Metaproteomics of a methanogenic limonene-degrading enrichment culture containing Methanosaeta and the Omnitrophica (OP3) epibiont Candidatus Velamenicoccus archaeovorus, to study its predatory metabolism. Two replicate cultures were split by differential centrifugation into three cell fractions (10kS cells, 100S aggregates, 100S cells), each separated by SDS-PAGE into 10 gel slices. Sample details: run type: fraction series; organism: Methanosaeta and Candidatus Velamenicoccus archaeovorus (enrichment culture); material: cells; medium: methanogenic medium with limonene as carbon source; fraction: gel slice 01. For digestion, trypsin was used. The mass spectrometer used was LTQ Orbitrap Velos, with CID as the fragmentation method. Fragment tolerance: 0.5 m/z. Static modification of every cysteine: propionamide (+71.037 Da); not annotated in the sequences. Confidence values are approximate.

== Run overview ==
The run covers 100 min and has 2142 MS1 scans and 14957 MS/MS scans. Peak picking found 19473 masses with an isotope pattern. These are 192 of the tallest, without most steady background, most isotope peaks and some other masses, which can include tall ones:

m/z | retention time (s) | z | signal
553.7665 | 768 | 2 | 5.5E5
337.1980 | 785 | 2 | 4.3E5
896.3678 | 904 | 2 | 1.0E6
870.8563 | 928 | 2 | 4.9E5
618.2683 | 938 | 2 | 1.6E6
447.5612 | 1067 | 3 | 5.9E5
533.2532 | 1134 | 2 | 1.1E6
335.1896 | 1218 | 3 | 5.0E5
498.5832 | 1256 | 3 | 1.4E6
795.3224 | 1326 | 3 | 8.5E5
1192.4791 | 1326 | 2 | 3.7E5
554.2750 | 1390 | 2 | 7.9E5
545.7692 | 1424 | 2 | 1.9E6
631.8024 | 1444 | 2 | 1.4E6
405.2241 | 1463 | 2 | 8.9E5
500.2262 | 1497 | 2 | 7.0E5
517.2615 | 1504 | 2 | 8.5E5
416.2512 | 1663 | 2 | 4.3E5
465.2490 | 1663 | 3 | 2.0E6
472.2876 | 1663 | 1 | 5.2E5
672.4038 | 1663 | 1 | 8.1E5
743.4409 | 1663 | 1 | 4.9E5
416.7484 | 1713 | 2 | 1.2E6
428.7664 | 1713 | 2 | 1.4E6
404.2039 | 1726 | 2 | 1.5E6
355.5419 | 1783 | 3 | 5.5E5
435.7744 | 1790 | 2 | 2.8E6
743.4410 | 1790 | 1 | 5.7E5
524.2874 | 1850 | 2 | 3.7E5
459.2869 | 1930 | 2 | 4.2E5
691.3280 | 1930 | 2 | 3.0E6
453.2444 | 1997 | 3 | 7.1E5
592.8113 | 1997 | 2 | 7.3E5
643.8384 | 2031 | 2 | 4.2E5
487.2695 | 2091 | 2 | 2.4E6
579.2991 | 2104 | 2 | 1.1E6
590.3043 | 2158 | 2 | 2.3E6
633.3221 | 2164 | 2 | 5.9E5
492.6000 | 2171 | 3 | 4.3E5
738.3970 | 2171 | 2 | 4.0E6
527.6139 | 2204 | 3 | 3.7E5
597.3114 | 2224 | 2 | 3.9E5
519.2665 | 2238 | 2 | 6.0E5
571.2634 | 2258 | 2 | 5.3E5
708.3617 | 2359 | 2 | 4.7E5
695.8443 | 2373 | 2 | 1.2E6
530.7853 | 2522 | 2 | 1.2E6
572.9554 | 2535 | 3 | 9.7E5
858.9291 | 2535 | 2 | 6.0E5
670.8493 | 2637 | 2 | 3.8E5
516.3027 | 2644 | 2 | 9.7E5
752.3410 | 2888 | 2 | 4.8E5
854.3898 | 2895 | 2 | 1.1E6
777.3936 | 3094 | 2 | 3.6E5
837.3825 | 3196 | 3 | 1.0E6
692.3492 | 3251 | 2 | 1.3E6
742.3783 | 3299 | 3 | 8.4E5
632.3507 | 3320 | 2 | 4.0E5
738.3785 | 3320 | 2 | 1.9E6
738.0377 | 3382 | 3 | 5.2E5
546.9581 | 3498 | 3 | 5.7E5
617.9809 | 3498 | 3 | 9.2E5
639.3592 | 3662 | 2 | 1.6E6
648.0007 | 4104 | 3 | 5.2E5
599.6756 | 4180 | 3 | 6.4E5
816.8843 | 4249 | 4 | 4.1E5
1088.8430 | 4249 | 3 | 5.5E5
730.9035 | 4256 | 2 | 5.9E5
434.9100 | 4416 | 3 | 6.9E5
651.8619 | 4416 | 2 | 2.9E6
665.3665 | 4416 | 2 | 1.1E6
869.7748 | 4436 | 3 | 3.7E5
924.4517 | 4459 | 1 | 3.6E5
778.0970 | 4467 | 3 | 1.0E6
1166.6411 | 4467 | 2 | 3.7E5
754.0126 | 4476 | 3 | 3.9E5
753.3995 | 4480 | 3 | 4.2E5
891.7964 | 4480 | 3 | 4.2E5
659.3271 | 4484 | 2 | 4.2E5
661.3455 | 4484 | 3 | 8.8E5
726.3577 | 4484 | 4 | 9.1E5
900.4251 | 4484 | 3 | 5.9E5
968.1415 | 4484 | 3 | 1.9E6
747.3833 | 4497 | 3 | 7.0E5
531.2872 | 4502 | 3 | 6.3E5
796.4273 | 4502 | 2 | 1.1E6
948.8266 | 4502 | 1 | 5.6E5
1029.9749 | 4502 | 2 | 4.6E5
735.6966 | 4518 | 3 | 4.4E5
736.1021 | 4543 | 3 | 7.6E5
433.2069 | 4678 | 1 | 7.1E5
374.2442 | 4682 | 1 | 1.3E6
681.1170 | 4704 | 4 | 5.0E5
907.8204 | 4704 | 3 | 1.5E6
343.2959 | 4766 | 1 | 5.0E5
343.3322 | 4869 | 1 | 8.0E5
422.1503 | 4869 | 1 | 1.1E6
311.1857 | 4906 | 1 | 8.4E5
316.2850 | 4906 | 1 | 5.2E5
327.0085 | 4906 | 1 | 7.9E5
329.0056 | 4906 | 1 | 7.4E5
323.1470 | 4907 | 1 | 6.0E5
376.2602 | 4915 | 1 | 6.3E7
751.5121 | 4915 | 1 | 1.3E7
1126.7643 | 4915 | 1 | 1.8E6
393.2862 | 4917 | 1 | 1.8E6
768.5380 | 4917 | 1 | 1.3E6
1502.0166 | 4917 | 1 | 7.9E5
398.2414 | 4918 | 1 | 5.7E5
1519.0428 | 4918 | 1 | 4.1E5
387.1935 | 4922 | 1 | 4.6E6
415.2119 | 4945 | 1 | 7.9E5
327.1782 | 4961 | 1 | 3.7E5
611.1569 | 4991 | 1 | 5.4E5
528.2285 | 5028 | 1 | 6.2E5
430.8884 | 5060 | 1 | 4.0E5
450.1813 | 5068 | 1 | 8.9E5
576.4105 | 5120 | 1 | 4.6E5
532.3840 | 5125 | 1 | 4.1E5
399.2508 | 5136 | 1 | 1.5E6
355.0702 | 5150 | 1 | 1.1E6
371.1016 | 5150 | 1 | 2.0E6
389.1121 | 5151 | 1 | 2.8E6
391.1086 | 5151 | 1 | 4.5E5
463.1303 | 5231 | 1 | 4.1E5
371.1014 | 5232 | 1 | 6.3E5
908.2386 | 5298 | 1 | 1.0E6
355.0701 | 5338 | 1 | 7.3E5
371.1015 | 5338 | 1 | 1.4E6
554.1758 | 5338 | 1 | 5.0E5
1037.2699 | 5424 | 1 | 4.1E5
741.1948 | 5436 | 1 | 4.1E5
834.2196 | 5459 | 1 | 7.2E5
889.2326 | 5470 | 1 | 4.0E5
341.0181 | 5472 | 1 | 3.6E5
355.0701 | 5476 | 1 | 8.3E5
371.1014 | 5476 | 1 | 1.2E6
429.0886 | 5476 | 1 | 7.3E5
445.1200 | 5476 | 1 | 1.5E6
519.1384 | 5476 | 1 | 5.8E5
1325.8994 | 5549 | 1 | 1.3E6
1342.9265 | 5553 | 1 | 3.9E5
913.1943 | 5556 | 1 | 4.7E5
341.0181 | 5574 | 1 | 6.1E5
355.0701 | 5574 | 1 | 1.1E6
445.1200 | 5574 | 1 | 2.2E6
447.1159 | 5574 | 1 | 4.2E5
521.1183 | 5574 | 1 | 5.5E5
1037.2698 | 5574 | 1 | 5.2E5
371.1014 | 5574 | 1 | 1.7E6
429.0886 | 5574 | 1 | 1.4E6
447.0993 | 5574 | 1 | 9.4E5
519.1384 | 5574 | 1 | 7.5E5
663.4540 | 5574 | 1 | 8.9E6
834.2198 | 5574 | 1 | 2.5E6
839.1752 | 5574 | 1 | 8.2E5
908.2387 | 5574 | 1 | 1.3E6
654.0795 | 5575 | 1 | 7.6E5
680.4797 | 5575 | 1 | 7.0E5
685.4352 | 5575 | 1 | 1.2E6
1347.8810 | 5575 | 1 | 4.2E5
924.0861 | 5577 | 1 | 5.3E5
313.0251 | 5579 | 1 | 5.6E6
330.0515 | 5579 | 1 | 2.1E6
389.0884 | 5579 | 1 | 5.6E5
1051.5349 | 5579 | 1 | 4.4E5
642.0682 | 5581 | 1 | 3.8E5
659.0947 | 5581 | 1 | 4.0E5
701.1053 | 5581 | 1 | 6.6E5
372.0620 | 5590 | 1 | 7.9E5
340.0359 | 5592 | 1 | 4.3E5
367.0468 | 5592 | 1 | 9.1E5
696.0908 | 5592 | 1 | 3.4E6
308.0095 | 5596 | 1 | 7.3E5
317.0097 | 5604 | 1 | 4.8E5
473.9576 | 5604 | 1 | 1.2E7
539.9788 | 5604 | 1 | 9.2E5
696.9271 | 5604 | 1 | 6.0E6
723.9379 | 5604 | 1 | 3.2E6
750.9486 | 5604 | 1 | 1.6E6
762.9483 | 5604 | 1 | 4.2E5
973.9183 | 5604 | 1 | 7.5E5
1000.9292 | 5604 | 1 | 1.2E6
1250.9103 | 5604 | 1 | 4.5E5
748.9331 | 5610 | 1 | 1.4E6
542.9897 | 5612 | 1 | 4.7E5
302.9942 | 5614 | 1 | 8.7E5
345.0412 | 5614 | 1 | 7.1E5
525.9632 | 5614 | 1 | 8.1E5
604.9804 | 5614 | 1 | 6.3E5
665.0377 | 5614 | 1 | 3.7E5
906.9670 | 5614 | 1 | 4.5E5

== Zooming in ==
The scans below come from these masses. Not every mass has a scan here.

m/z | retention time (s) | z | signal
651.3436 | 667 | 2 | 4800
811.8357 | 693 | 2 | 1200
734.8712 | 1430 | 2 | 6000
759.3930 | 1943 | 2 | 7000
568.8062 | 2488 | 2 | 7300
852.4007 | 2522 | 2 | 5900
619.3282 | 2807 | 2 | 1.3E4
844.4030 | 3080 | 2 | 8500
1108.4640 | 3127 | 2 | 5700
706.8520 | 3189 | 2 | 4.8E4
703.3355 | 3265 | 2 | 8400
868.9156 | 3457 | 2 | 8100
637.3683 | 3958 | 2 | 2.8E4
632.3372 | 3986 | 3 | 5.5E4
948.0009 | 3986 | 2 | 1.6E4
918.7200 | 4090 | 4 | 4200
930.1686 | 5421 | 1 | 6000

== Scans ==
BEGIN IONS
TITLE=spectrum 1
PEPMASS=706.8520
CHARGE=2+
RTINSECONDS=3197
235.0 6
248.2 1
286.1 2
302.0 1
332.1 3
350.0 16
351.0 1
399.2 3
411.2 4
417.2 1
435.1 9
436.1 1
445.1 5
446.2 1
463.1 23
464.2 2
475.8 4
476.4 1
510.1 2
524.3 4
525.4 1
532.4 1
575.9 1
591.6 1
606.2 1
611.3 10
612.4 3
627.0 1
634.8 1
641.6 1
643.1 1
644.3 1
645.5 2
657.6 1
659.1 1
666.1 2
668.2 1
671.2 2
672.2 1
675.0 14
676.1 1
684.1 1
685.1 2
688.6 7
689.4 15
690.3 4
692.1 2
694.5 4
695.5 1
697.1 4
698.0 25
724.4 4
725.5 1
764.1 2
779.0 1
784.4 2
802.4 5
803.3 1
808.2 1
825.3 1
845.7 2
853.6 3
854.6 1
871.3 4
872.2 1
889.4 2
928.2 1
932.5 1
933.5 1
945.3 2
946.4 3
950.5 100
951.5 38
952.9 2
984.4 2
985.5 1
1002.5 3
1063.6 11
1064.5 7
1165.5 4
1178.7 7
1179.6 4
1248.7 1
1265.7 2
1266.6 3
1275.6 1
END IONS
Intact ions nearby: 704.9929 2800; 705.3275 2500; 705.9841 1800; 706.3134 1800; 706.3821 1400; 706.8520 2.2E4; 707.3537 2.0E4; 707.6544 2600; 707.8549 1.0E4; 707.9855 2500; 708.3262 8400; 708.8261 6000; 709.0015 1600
Matches:
  M(+15.99)SDLPELSLYTK	confident, 99%
Fragment assignments:
- y8, 950.5
- y8 iso1, 951.5
- prec-H2O 2+, 698.0
- b4, 463.1
- b3, 350.0
- b6, 689.4
- y9, 1063.6
- y5, 611.3
- a4, 435.1
- y10, 1178.7
- y9 iso1, 1064.5
- b2, 235.0
- b4-H2O, 445.1
- b7, 802.4
- y6, 724.4
- y8 2+, 475.8
- y4, 524.3
- y10 iso1, 1179.6
- b10, 1165.5
- b6 iso1, 690.3
- b8-H2O, 871.3
- y3, 411.2
- b3-H2O, 332.1
- b9, 1002.5
- y5 iso1, 612.4
- b11, 1266.6
- b7-H2O, 784.4
- b4 iso1, 464.2
- b6-H2O, 671.2
- b8-H2O iso1, 872.2
- b4-H2O iso1, 446.2
- y4 iso1, 525.4
- b7 iso1, 803.3
- y6 iso1, 725.5
- b3 iso1, 351.0
- b6-H2O iso1, 672.2

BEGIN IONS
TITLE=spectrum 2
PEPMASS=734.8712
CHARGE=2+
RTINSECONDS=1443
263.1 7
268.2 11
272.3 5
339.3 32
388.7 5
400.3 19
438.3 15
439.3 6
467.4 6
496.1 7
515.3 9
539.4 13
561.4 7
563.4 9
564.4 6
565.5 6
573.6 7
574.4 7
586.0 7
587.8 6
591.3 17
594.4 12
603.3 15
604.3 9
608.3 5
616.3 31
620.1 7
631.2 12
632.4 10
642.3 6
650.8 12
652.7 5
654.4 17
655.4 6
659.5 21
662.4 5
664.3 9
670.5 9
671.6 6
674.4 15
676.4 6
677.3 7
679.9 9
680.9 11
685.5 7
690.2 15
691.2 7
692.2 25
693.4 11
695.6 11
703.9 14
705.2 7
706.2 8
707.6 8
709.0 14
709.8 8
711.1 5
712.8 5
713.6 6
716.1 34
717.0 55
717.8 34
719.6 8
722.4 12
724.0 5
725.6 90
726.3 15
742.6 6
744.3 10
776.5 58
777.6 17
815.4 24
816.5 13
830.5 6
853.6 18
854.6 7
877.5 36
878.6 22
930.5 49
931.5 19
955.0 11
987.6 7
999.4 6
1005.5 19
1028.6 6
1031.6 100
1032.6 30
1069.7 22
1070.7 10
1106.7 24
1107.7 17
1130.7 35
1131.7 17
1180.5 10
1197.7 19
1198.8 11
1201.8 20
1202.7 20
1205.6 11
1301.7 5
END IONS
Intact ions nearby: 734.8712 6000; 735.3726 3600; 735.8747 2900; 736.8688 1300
Matches:
  PAVAVTDAQTDQPR	confident, 99%
Fragment assignments:
- y9, 1031.6
- y8, 930.5
- y10, 1130.7
- b4, 339.3
- y5, 616.3
- y9 iso1, 1032.6
- y7, 815.4
- b11, 1069.7
- y11, 1201.8
- b12, 1197.7
- y8 iso1, 931.5
- y3, 400.3
- b9, 853.6
- y10 iso1, 1131.7
- b7, 654.4
- b5, 438.3
- b6, 539.4
- y7 iso1, 816.5
- b12 iso1, 1198.8
- b3, 268.2
- y6, 744.3
- b11 iso1, 1070.7
- y4, 515.3
- b8-H2O, 707.6
- b9 iso1, 854.6
- b5 iso1, 439.3
- b7 iso1, 655.4
- y2, 272.3

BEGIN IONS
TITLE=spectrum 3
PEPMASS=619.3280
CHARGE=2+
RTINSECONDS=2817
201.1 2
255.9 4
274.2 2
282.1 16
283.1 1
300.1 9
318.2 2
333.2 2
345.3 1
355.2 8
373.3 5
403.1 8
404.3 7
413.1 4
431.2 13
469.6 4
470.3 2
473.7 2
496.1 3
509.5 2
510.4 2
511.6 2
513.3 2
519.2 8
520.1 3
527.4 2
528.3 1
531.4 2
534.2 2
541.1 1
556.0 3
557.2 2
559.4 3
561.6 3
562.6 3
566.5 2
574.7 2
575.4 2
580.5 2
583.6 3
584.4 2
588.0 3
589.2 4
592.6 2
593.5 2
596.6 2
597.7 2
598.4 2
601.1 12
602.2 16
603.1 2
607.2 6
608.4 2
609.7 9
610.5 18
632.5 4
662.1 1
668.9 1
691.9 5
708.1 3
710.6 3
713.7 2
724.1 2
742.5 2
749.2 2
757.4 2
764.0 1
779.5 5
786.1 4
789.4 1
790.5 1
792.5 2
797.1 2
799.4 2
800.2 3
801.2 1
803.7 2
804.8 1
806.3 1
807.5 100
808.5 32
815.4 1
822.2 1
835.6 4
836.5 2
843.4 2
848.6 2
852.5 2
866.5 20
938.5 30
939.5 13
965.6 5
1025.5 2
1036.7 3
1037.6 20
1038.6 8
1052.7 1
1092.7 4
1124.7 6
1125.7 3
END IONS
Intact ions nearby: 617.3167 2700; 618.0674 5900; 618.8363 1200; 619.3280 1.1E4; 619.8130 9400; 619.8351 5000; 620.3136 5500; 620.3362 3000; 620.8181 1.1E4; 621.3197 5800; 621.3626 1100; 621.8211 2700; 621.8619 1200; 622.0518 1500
Matches:
  ISVMPTIYGEK	confident, 99%
Fragment assignments:
- y7, 807.5
- y7 iso1, 808.5
- y8, 938.5
- y9, 1037.6
- prec-H2O 2+, 610.5
- b3-H2O, 282.1
- y8 iso1, 939.5
- b4, 431.2
- b3, 300.1
- a4, 403.1
- y9 iso1, 1038.6
- y10, 1124.7
- y4, 496.1
- y6, 710.6
- y10 iso1, 1125.7
- b2, 201.1

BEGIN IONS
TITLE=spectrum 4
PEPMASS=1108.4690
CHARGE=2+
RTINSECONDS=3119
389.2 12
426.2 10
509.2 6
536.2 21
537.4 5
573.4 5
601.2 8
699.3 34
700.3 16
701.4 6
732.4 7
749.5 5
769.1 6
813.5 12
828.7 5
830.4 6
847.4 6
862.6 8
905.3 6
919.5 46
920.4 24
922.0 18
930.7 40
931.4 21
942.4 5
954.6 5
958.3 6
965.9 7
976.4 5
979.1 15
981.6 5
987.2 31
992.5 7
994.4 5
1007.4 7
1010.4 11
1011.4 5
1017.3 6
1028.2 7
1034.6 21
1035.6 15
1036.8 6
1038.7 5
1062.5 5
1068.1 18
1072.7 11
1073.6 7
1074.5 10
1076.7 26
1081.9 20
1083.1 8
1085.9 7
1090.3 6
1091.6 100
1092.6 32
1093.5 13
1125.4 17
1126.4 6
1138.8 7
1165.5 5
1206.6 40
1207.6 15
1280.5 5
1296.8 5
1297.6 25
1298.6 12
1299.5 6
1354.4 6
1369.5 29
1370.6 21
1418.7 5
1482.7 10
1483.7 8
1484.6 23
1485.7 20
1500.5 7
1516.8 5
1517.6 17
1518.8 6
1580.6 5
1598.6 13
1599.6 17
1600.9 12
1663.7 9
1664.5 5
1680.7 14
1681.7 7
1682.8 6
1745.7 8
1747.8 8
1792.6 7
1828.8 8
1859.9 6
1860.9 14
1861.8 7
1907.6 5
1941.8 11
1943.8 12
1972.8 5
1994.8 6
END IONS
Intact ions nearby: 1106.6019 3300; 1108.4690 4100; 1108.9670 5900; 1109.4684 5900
Matches:
  SGVLNM(+15.99)NDYDGN(+0.98)GYYFNAGK	confident, 98%
Fragment assignments:
- y10, 1091.6
- y8, 919.5
- y11, 1206.6
- y16 2+, 930.7
- y6, 699.3
- y10 iso1, 1092.6
- y17 2+, 987.2
- y12, 1369.5
- b12, 1297.6
- y8 iso1, 920.4
- y13, 1484.6
- y9, 1034.6
- y12 iso1, 1370.6
- y5, 536.2
- y13 iso1, 1485.7
- b10, 1125.4
- b14, 1517.6
- y6 iso1, 700.3
- y11 iso1, 1207.6
- y9 iso1, 1035.6
- b15, 1680.7
- y14, 1598.6
- b12 iso1, 1298.6
- y4, 389.2
- b17, 1941.8
- b9, 1010.4
- y10-NH3, 1074.5
- b15-NH3, 1663.7
- y7, 862.6
- y15, 1745.7
- b6-NH3, 601.2
- b15 iso1, 1681.7
- b14-NH3, 1500.5
- b7, 732.4
- b9-H2O, 992.5
- b8, 847.4
- b18-H2O, 1994.8
- b14 iso1, 1518.8
- y16, 1859.9
- b13, 1354.4
- b8-NH3, 830.4
- b10 iso1, 1126.4
- y17, 1972.8
- b12-NH3, 1280.5
- b15-NH3 iso1, 1664.5
- b11-NH3, 1165.5
- y5 iso1, 537.4
- y14-H2O, 1580.6
- b9 iso1, 1011.4

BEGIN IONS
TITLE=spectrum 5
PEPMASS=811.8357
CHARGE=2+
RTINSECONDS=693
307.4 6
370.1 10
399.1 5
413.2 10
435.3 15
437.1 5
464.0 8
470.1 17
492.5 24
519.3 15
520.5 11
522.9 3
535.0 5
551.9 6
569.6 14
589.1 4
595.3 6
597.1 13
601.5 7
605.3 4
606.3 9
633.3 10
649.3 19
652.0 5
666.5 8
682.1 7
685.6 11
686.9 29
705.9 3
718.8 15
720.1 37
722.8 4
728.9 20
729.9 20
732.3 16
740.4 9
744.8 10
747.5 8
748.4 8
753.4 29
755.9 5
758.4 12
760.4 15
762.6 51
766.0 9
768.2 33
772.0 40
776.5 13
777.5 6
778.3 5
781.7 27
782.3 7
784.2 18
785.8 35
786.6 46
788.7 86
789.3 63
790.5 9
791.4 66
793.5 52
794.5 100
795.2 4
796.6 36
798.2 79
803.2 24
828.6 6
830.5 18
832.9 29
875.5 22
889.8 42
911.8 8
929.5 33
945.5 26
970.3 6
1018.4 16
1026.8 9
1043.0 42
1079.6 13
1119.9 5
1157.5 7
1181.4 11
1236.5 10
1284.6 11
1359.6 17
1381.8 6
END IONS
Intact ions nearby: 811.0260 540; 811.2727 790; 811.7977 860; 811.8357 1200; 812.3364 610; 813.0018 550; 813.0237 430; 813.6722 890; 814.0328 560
Matches: no reliable match

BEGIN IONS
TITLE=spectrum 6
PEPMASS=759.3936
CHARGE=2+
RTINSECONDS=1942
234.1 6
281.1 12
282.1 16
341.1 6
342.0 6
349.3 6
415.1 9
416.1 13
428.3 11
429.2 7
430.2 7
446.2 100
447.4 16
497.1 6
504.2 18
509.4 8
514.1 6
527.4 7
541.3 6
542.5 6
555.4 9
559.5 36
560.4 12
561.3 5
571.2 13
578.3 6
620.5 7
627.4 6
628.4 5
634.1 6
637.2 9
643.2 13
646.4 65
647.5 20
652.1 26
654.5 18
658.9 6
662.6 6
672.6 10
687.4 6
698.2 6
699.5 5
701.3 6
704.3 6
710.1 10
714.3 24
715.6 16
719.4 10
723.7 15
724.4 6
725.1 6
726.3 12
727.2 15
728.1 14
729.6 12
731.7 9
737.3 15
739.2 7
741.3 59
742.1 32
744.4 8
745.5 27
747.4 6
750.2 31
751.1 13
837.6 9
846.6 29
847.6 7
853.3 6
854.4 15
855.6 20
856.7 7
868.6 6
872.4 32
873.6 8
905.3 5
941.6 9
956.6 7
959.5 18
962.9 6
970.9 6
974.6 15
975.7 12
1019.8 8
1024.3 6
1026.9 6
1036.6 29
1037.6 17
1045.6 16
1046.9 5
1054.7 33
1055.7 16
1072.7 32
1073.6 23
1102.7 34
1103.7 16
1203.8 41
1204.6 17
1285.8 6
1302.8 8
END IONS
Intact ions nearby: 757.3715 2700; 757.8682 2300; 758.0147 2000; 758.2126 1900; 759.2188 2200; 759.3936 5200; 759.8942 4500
Matches: no confident match

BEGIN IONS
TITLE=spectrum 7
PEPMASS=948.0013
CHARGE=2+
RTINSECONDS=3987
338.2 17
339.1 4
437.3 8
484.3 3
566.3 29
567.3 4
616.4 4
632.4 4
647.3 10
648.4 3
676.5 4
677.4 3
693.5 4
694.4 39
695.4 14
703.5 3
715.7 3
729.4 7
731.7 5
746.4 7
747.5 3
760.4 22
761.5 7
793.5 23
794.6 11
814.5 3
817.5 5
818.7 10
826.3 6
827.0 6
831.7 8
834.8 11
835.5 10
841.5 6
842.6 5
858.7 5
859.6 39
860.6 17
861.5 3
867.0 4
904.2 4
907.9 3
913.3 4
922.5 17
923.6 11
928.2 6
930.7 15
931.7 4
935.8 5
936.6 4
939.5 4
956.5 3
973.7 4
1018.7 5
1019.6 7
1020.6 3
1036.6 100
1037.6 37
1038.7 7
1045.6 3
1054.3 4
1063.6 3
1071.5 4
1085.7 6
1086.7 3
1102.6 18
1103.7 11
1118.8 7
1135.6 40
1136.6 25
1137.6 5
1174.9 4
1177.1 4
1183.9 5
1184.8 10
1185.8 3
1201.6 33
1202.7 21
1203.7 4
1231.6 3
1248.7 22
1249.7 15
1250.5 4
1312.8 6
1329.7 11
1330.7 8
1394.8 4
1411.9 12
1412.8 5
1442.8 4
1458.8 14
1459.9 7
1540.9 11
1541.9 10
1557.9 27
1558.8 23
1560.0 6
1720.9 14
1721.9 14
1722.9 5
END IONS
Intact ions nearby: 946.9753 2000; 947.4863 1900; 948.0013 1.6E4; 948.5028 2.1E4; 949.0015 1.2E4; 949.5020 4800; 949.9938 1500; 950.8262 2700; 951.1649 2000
Matches:
  ILQEYLVNEVQEVYR	confident, 99%
Fragment assignments:
- y8, 1036.6
- y9, 1135.6
- b7, 859.6
- y5, 694.4
- y8 iso1, 1037.6
- b10, 1201.6
- y4, 566.3
- b13, 1557.9
- y9 iso1, 1136.6
- b13 iso1, 1558.8
- y6, 793.5
- b6, 760.4
- y10, 1248.7
- b10 iso1, 1202.7
- b9, 1102.6
- b7 iso1, 860.6
- y7, 922.5
- y2 or b3-NH3, 338.2
- y10 iso1, 1249.7
- b14, 1720.9
- b12, 1458.8
- y5 iso1, 695.4
- b14 iso1, 1721.9
- y11, 1411.9
- y6 iso1, 794.6
- b9 iso1, 1103.7
- y12, 1540.9
- y13 2+, 834.8
- b11, 1329.7
- y7 iso1, 923.6
- y12 iso1, 1541.9
- b5, 647.3
- y3, 437.3
- b11 iso1, 1330.7
- b12 iso1, 1459.9
- y8-NH3, 1019.6
- b6 iso1, 761.5
- b7-H2O, 841.5
- y11 iso1, 1412.8
- y4 iso1, 567.3
- b8, 973.7
- y5-H2O, 676.5
- y11-NH3, 1394.8
- b5 iso1, 648.4
- b4, 484.3
- y8-NH3 iso1, 1020.6
- b8-NH3, 956.5
- y10-NH3, 1231.6

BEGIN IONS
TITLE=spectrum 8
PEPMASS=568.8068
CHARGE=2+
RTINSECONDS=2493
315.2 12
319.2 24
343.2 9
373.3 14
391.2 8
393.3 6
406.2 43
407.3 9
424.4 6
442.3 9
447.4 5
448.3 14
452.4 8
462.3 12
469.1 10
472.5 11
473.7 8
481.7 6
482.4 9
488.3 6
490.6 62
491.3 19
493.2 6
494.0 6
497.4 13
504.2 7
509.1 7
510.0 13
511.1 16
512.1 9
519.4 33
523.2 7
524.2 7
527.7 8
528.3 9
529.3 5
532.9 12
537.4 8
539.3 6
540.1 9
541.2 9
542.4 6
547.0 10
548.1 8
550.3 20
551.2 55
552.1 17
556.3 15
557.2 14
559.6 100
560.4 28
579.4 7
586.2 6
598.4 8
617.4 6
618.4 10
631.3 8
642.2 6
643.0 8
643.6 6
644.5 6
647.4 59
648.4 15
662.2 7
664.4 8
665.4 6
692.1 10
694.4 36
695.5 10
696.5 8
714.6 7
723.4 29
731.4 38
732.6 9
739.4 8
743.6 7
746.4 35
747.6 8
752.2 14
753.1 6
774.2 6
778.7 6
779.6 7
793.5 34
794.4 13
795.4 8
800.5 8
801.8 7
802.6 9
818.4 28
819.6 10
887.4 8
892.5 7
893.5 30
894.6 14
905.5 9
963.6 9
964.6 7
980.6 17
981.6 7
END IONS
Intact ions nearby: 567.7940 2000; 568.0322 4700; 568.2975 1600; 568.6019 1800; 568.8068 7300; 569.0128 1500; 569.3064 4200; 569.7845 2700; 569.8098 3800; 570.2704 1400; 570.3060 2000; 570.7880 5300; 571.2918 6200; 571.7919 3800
Matches:
  GVSFVQLSSGR	confident, 99%
Fragment assignments:
- prec-H2O 2+, 559.6
- y6, 647.4
- y4, 406.2
- b7, 731.4
- y7, 746.4
- y5, 519.4
- y8, 893.5
- b8, 818.4
- y3, 319.2
- y9, 980.6
- y6 iso1, 648.4
- y8 iso1, 894.6
- b6, 618.4
- b8 iso1, 819.6
- y4 iso1, 407.3
- b7 iso1, 732.6
- b9, 905.5
- y7 iso1, 747.6
- b9-H2O, 887.4
- b8-H2O, 800.5
- b4, 391.2
- y9 iso1, 981.6

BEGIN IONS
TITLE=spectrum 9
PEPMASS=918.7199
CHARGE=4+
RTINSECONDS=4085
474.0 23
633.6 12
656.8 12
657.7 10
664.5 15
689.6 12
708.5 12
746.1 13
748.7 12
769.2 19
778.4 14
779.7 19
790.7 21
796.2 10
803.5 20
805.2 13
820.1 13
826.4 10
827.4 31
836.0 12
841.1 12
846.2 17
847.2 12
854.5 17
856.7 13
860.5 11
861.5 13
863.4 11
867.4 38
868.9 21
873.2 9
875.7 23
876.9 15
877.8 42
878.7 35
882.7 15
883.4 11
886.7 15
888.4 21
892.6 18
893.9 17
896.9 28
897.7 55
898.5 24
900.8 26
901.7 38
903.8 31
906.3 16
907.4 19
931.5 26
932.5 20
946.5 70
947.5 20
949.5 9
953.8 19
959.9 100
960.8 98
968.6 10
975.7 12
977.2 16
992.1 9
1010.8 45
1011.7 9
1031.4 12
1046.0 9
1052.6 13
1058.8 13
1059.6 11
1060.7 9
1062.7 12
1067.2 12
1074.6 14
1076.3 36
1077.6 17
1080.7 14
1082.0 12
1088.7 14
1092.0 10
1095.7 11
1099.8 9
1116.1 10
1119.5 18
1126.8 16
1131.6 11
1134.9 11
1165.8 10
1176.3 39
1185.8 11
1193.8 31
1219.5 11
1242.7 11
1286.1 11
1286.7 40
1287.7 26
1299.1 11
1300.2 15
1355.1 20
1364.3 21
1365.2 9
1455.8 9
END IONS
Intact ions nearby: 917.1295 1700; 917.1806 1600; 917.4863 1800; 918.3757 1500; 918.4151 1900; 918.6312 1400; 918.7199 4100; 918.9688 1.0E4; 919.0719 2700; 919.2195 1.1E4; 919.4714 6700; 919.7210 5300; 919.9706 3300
Matches: not identified

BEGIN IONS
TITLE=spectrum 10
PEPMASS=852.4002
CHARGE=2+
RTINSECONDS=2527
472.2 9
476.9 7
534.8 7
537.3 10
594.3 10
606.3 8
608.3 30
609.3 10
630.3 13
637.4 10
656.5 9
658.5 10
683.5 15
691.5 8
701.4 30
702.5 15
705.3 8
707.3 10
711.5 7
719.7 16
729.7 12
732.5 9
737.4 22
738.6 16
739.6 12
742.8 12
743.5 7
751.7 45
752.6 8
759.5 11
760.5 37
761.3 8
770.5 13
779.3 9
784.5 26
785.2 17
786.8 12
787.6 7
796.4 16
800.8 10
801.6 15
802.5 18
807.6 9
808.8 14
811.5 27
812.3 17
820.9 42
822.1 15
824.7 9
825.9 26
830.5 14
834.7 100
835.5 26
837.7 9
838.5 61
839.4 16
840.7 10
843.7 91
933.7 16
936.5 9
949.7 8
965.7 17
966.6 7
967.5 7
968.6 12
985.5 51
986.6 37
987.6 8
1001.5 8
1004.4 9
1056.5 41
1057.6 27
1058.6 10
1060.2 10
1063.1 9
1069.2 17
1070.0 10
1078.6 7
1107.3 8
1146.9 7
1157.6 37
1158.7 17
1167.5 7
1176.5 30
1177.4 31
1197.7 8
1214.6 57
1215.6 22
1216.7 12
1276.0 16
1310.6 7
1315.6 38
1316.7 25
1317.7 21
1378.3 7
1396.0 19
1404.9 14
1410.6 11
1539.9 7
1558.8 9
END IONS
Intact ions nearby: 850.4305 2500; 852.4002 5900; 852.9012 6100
Matches:
  LAGM(+15.99)TGTAFTEANEFK	confident, 99%
Fragment assignments:
- prec-H2O 2+, 843.7
- y7, 838.5
- y11, 1214.6
- y8, 985.5
- y9, 1056.5
- y12, 1315.6
- y8 iso1, 986.6
- y14 2+, 760.5
- y10, 1157.6
- b8-H2O, 701.4
- y5, 608.3
- y9 iso1, 1057.6
- y12 iso1, 1316.7
- y6, 737.4
- y11 iso1, 1215.6
- y10 iso1, 1158.7
- y7 iso1, 839.4
- b8-H2O iso1, 702.5
- b7-H2O, 630.3
- b14, 1410.6
- y5 iso1, 609.3
- y4, 537.3
- y12 2+, 658.5
- b5-H2O, 472.2
- b12, 1167.5
- b11-H2O, 1078.6

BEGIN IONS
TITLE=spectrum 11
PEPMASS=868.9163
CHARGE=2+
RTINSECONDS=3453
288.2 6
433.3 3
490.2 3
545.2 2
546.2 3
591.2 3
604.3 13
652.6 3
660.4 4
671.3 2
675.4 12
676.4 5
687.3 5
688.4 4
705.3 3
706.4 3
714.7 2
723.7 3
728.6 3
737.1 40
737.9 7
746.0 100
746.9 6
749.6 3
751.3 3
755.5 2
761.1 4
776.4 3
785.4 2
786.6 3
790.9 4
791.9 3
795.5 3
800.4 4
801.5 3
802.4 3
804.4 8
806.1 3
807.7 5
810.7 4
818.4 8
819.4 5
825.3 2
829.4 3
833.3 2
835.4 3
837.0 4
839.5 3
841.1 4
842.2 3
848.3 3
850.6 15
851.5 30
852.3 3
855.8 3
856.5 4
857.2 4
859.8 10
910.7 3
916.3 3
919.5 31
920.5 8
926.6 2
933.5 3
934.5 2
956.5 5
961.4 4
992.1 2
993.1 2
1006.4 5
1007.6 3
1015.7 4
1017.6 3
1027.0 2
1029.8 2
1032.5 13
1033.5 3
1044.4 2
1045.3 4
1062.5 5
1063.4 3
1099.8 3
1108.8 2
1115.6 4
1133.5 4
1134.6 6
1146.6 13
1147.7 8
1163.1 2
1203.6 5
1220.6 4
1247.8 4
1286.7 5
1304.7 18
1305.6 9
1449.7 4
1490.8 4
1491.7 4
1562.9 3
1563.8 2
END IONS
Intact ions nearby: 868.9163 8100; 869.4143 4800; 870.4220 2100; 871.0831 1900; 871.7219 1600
Matches:
  FVWGTNLDEASNDIR	confident, 99%
Fragment assignments:
- y13 2+, 746.0
- y13-H2O 2+, 737.1
- y8, 919.5
- y12, 1304.7
- y5, 604.3
- y9, 1032.5
- y10, 1146.6
- y6, 675.4
- prec-H2O 2+, 859.8
- y12 iso1, 1305.6
- y7, 804.4
- y10 iso1, 1147.7
- y8 iso1, 920.5
- b7, 818.4
- y2, 288.2
- y6 iso1, 676.4
- b9, 1062.5
- b11-NH3, 1203.6
- b7 iso1, 819.4
- b6-H2O, 687.3
- b10, 1133.5
- b11, 1220.6
- b10-H2O, 1115.6
- b13, 1449.7
- b7-H2O, 800.4
- b9 iso1, 1063.4
- b5, 591.2
- b3, 433.3
- y9 iso1, 1033.5
- b6, 705.3
- b8, 933.5
- b4, 490.2
- b14, 1562.9
- b14 iso1, 1563.8

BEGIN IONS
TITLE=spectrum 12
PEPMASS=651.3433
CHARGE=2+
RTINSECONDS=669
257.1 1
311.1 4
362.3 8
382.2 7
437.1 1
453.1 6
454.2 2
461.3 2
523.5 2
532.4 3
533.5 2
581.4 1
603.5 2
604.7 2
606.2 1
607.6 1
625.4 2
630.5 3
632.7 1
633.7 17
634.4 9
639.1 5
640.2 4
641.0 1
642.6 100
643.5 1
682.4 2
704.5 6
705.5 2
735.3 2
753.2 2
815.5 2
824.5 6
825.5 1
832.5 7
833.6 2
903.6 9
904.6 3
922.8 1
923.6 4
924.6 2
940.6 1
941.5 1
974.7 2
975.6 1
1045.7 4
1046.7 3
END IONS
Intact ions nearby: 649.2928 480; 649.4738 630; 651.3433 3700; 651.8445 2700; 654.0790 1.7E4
Matches:
  QQAAAQTAAVSQK	confident, 99%
Fragment assignments:
- prec-H2O 2+, 642.6
- y9, 903.6
- y3, 362.3
- y8, 832.5
- b4-NH3, 382.2
- y7, 704.5
- b9-NH3, 824.5
- b10-NH3, 923.6
- b3-NH3, 311.1
- y11, 1045.7
- y5, 532.4
- y9 iso1, 904.6
- y11 iso1, 1046.7
- y11 2+, 523.5
- b10-NH3 iso1, 924.6
- y10, 974.7
- y8 iso1, 833.6
- y7 iso1, 705.5
- y4, 461.3
- b7-NH3, 682.4
- y6, 603.5
- y5 iso1, 533.5
- b9-NH3 iso1, 825.5
- y10 iso1, 975.6

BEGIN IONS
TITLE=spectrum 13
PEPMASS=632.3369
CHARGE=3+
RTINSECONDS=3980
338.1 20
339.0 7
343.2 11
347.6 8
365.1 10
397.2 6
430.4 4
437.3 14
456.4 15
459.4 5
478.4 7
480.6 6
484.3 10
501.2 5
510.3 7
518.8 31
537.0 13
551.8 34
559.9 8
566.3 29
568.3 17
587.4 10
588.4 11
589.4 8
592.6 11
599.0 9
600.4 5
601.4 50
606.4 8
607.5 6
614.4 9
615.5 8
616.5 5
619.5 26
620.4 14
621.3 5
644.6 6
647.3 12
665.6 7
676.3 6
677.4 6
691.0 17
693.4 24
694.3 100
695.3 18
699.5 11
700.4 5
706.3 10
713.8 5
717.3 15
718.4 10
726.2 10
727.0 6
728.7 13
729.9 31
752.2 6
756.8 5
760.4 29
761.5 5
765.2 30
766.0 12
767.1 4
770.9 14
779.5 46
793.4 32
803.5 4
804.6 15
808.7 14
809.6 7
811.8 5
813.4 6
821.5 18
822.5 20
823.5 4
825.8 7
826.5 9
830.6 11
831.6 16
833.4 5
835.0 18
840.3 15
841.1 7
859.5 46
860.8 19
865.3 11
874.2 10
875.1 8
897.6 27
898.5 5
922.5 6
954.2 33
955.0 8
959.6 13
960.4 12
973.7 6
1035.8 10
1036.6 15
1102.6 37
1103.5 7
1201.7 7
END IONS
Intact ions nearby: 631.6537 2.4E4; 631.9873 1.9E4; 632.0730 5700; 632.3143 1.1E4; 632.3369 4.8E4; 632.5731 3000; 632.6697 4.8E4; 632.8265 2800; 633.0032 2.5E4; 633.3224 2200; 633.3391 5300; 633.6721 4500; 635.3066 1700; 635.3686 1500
The same neutral mass as scan 7, at another charge and at about the same time. Recurring here: that scan's b10, y3, y4, y5, y6, y7, y8 and y13 2+.
Matches:
  ILQEYLVNEVQEVYR	confident, 99%
Fragment assignments:
- y5, 694.3
- b10 2+, 601.4
- b13 2+, 779.5
- b7, 859.5
- b9, 1102.6
- b9 2+, 551.8
- y6, 793.4
- y8 2+, 518.8
- b12 2+, 729.9
- b6, 760.4
- y4, 566.3
- y2, 338.1
- y13 2+, 835.0
- y5 iso1, 695.3
- y9 2+, 568.3
- y8, 1036.6
- y3, 437.3
- b5, 647.3
- y11 2+, 706.3
- b4, 484.3
- y5 2+, 347.6
- b9 iso1, 1103.5
- b10, 1201.7
- y5-H2O, 676.3
- y6 2+, 397.2
- b8, 973.7
- y7, 922.5
- b6 iso1, 761.5
- b7 2+, 430.4

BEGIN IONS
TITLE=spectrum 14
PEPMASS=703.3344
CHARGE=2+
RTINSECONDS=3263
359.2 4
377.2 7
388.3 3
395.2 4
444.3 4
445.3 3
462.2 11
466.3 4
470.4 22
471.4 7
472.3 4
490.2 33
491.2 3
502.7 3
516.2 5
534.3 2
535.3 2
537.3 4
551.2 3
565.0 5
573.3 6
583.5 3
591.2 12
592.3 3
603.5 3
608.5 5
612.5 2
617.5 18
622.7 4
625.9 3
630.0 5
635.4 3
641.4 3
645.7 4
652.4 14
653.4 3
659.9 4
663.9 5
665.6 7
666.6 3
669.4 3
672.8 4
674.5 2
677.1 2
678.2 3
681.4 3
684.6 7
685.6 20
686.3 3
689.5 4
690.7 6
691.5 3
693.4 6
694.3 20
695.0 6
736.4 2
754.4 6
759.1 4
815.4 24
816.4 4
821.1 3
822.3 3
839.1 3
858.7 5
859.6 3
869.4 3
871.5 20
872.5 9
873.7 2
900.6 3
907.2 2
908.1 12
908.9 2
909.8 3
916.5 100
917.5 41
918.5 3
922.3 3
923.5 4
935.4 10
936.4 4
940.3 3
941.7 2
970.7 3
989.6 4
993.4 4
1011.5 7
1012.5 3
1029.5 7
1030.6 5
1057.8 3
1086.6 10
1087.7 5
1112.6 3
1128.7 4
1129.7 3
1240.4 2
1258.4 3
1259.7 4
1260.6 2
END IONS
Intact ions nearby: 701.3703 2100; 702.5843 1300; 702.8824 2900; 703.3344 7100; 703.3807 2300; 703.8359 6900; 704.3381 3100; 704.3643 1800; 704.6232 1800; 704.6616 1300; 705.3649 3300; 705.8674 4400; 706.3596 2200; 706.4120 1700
Matches:
  GDFGITYDAATFK	confident, 99%
Fragment assignments:
- y8, 916.5
- y8 iso1, 917.5
- b5, 490.2
- y7, 815.4
- prec-H2O 2+, 694.3
- y11 2+, 617.5
- y6, 652.4
- b6, 591.2
- a5, 462.2
- y10, 1086.6
- b10, 1011.5
- y9, 1029.5
- b7, 754.4
- b6-H2O, 573.3
- y10 iso1, 1087.7
- y9 iso1, 1030.6
- y4, 466.3
- y3, 395.2
- y7 iso1, 816.4
- b12, 1259.7
- b10-H2O, 993.4
- y5, 537.3
- b4-H2O, 359.2
- b9, 940.3
- b5 iso1, 491.2
- b6 iso1, 592.3
- b8, 869.4
- y6 iso1, 653.4
- b12 iso1, 1260.6
- b7-H2O, 736.4

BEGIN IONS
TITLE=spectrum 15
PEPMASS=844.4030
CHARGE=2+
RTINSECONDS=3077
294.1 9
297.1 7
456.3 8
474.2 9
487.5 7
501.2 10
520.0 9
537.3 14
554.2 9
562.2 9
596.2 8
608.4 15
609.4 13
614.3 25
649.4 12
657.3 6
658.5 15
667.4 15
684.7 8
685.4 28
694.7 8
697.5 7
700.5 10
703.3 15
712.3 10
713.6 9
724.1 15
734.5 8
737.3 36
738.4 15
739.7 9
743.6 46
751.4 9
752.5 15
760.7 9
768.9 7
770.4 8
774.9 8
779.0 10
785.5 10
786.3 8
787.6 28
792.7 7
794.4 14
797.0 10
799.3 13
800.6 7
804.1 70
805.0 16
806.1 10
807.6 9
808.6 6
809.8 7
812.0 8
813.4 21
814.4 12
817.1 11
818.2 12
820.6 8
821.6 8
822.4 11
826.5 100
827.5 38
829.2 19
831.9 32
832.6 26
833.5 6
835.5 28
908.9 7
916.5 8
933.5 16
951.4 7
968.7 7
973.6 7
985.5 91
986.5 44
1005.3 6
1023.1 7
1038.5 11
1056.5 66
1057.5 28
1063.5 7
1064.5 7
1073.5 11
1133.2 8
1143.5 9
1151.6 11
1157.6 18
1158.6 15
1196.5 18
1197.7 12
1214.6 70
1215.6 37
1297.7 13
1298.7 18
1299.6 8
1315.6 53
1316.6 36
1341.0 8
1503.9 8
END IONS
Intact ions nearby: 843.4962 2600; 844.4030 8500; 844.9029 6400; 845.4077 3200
Relative to scan 10, the neutral mass is about 15.99 Da lighter. Shared peaks include scan 10's y5, y6, y8, y9, y10, y11, y12 and y12 2+. Moved by the same mass, divided by the ion's charge: that scan's b12 to 1151.6, y14 2+ to 752.5.
Matches:
  LAGMTGTAFTEANEFK	confident, 99%
Fragment assignments:
- y8, 985.5
- y11, 1214.6
- y9, 1056.5
- y12, 1315.6
- y8 iso1, 986.5
- y11 iso1, 1215.6
- y6, 737.3
- y12 iso1, 1316.6
- prec-H2O 2+, 835.5
- y9 iso1, 1057.5
- b7-H2O, 614.3
- y10, 1157.6
- y11-H2O, 1196.5
- b10-H2O, 933.5
- y14 2+, 752.5
- y5, 608.4
- y13 2+, 724.1
- y12 2+, 658.5
- y6 iso1, 738.4
- y10 iso1, 1158.6
- b8, 703.3
- y4, 537.3
- y11-H2O iso1, 1197.7
- a9, 822.4
- b12, 1151.6
- y9-H2O, 1038.5
- y2, 294.1
- b5, 474.2
- b5-H2O, 456.3
- b10, 951.4

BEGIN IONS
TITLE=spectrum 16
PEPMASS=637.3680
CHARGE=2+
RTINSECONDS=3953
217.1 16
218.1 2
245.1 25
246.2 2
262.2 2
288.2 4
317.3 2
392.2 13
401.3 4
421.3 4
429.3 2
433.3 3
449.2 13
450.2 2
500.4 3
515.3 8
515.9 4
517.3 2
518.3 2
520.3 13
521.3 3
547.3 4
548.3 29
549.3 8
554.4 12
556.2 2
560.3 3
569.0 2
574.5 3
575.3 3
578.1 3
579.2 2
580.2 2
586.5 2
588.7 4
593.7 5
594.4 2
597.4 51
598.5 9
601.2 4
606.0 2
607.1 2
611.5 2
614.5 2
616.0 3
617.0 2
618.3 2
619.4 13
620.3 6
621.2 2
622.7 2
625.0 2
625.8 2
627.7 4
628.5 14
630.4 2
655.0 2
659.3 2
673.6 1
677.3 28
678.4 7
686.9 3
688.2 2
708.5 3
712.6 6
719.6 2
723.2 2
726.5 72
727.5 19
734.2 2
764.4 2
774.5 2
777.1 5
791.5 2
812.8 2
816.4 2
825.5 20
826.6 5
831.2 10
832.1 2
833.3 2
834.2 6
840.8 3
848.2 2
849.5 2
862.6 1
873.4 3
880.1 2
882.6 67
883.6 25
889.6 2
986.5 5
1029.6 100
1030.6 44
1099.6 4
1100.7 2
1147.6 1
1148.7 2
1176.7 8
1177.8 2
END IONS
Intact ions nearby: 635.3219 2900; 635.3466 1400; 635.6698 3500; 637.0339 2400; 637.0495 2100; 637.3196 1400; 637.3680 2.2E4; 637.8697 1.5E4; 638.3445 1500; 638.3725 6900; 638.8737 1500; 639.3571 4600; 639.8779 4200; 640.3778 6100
Matches: unknown

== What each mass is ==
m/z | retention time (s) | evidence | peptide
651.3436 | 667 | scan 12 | QQAAAQTAAVSQK
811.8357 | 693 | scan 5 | unlabelled
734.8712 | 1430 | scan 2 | PAVAVTDAQTDQPR
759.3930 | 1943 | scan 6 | unlabelled
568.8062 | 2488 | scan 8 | GVSFVQLSSGR
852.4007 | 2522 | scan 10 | LAGM(+15.99)TGTAFTEANEFK
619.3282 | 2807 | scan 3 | ISVMPTIYGEK
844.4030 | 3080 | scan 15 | LAGMTGTAFTEANEFK
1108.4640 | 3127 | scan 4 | SGVLNM(+15.99)NDYDGN(+0.98)GYYFNAGK
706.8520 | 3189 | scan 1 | M(+15.99)SDLPELSLYTK
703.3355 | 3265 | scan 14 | GDFGITYDAATFK
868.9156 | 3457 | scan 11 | FVWGTNLDEASNDIR
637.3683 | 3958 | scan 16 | unlabelled
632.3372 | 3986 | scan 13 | ILQEYLVNEVQEVYR
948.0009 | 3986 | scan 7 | ILQEYLVNEVQEVYR
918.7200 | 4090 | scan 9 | unlabelled
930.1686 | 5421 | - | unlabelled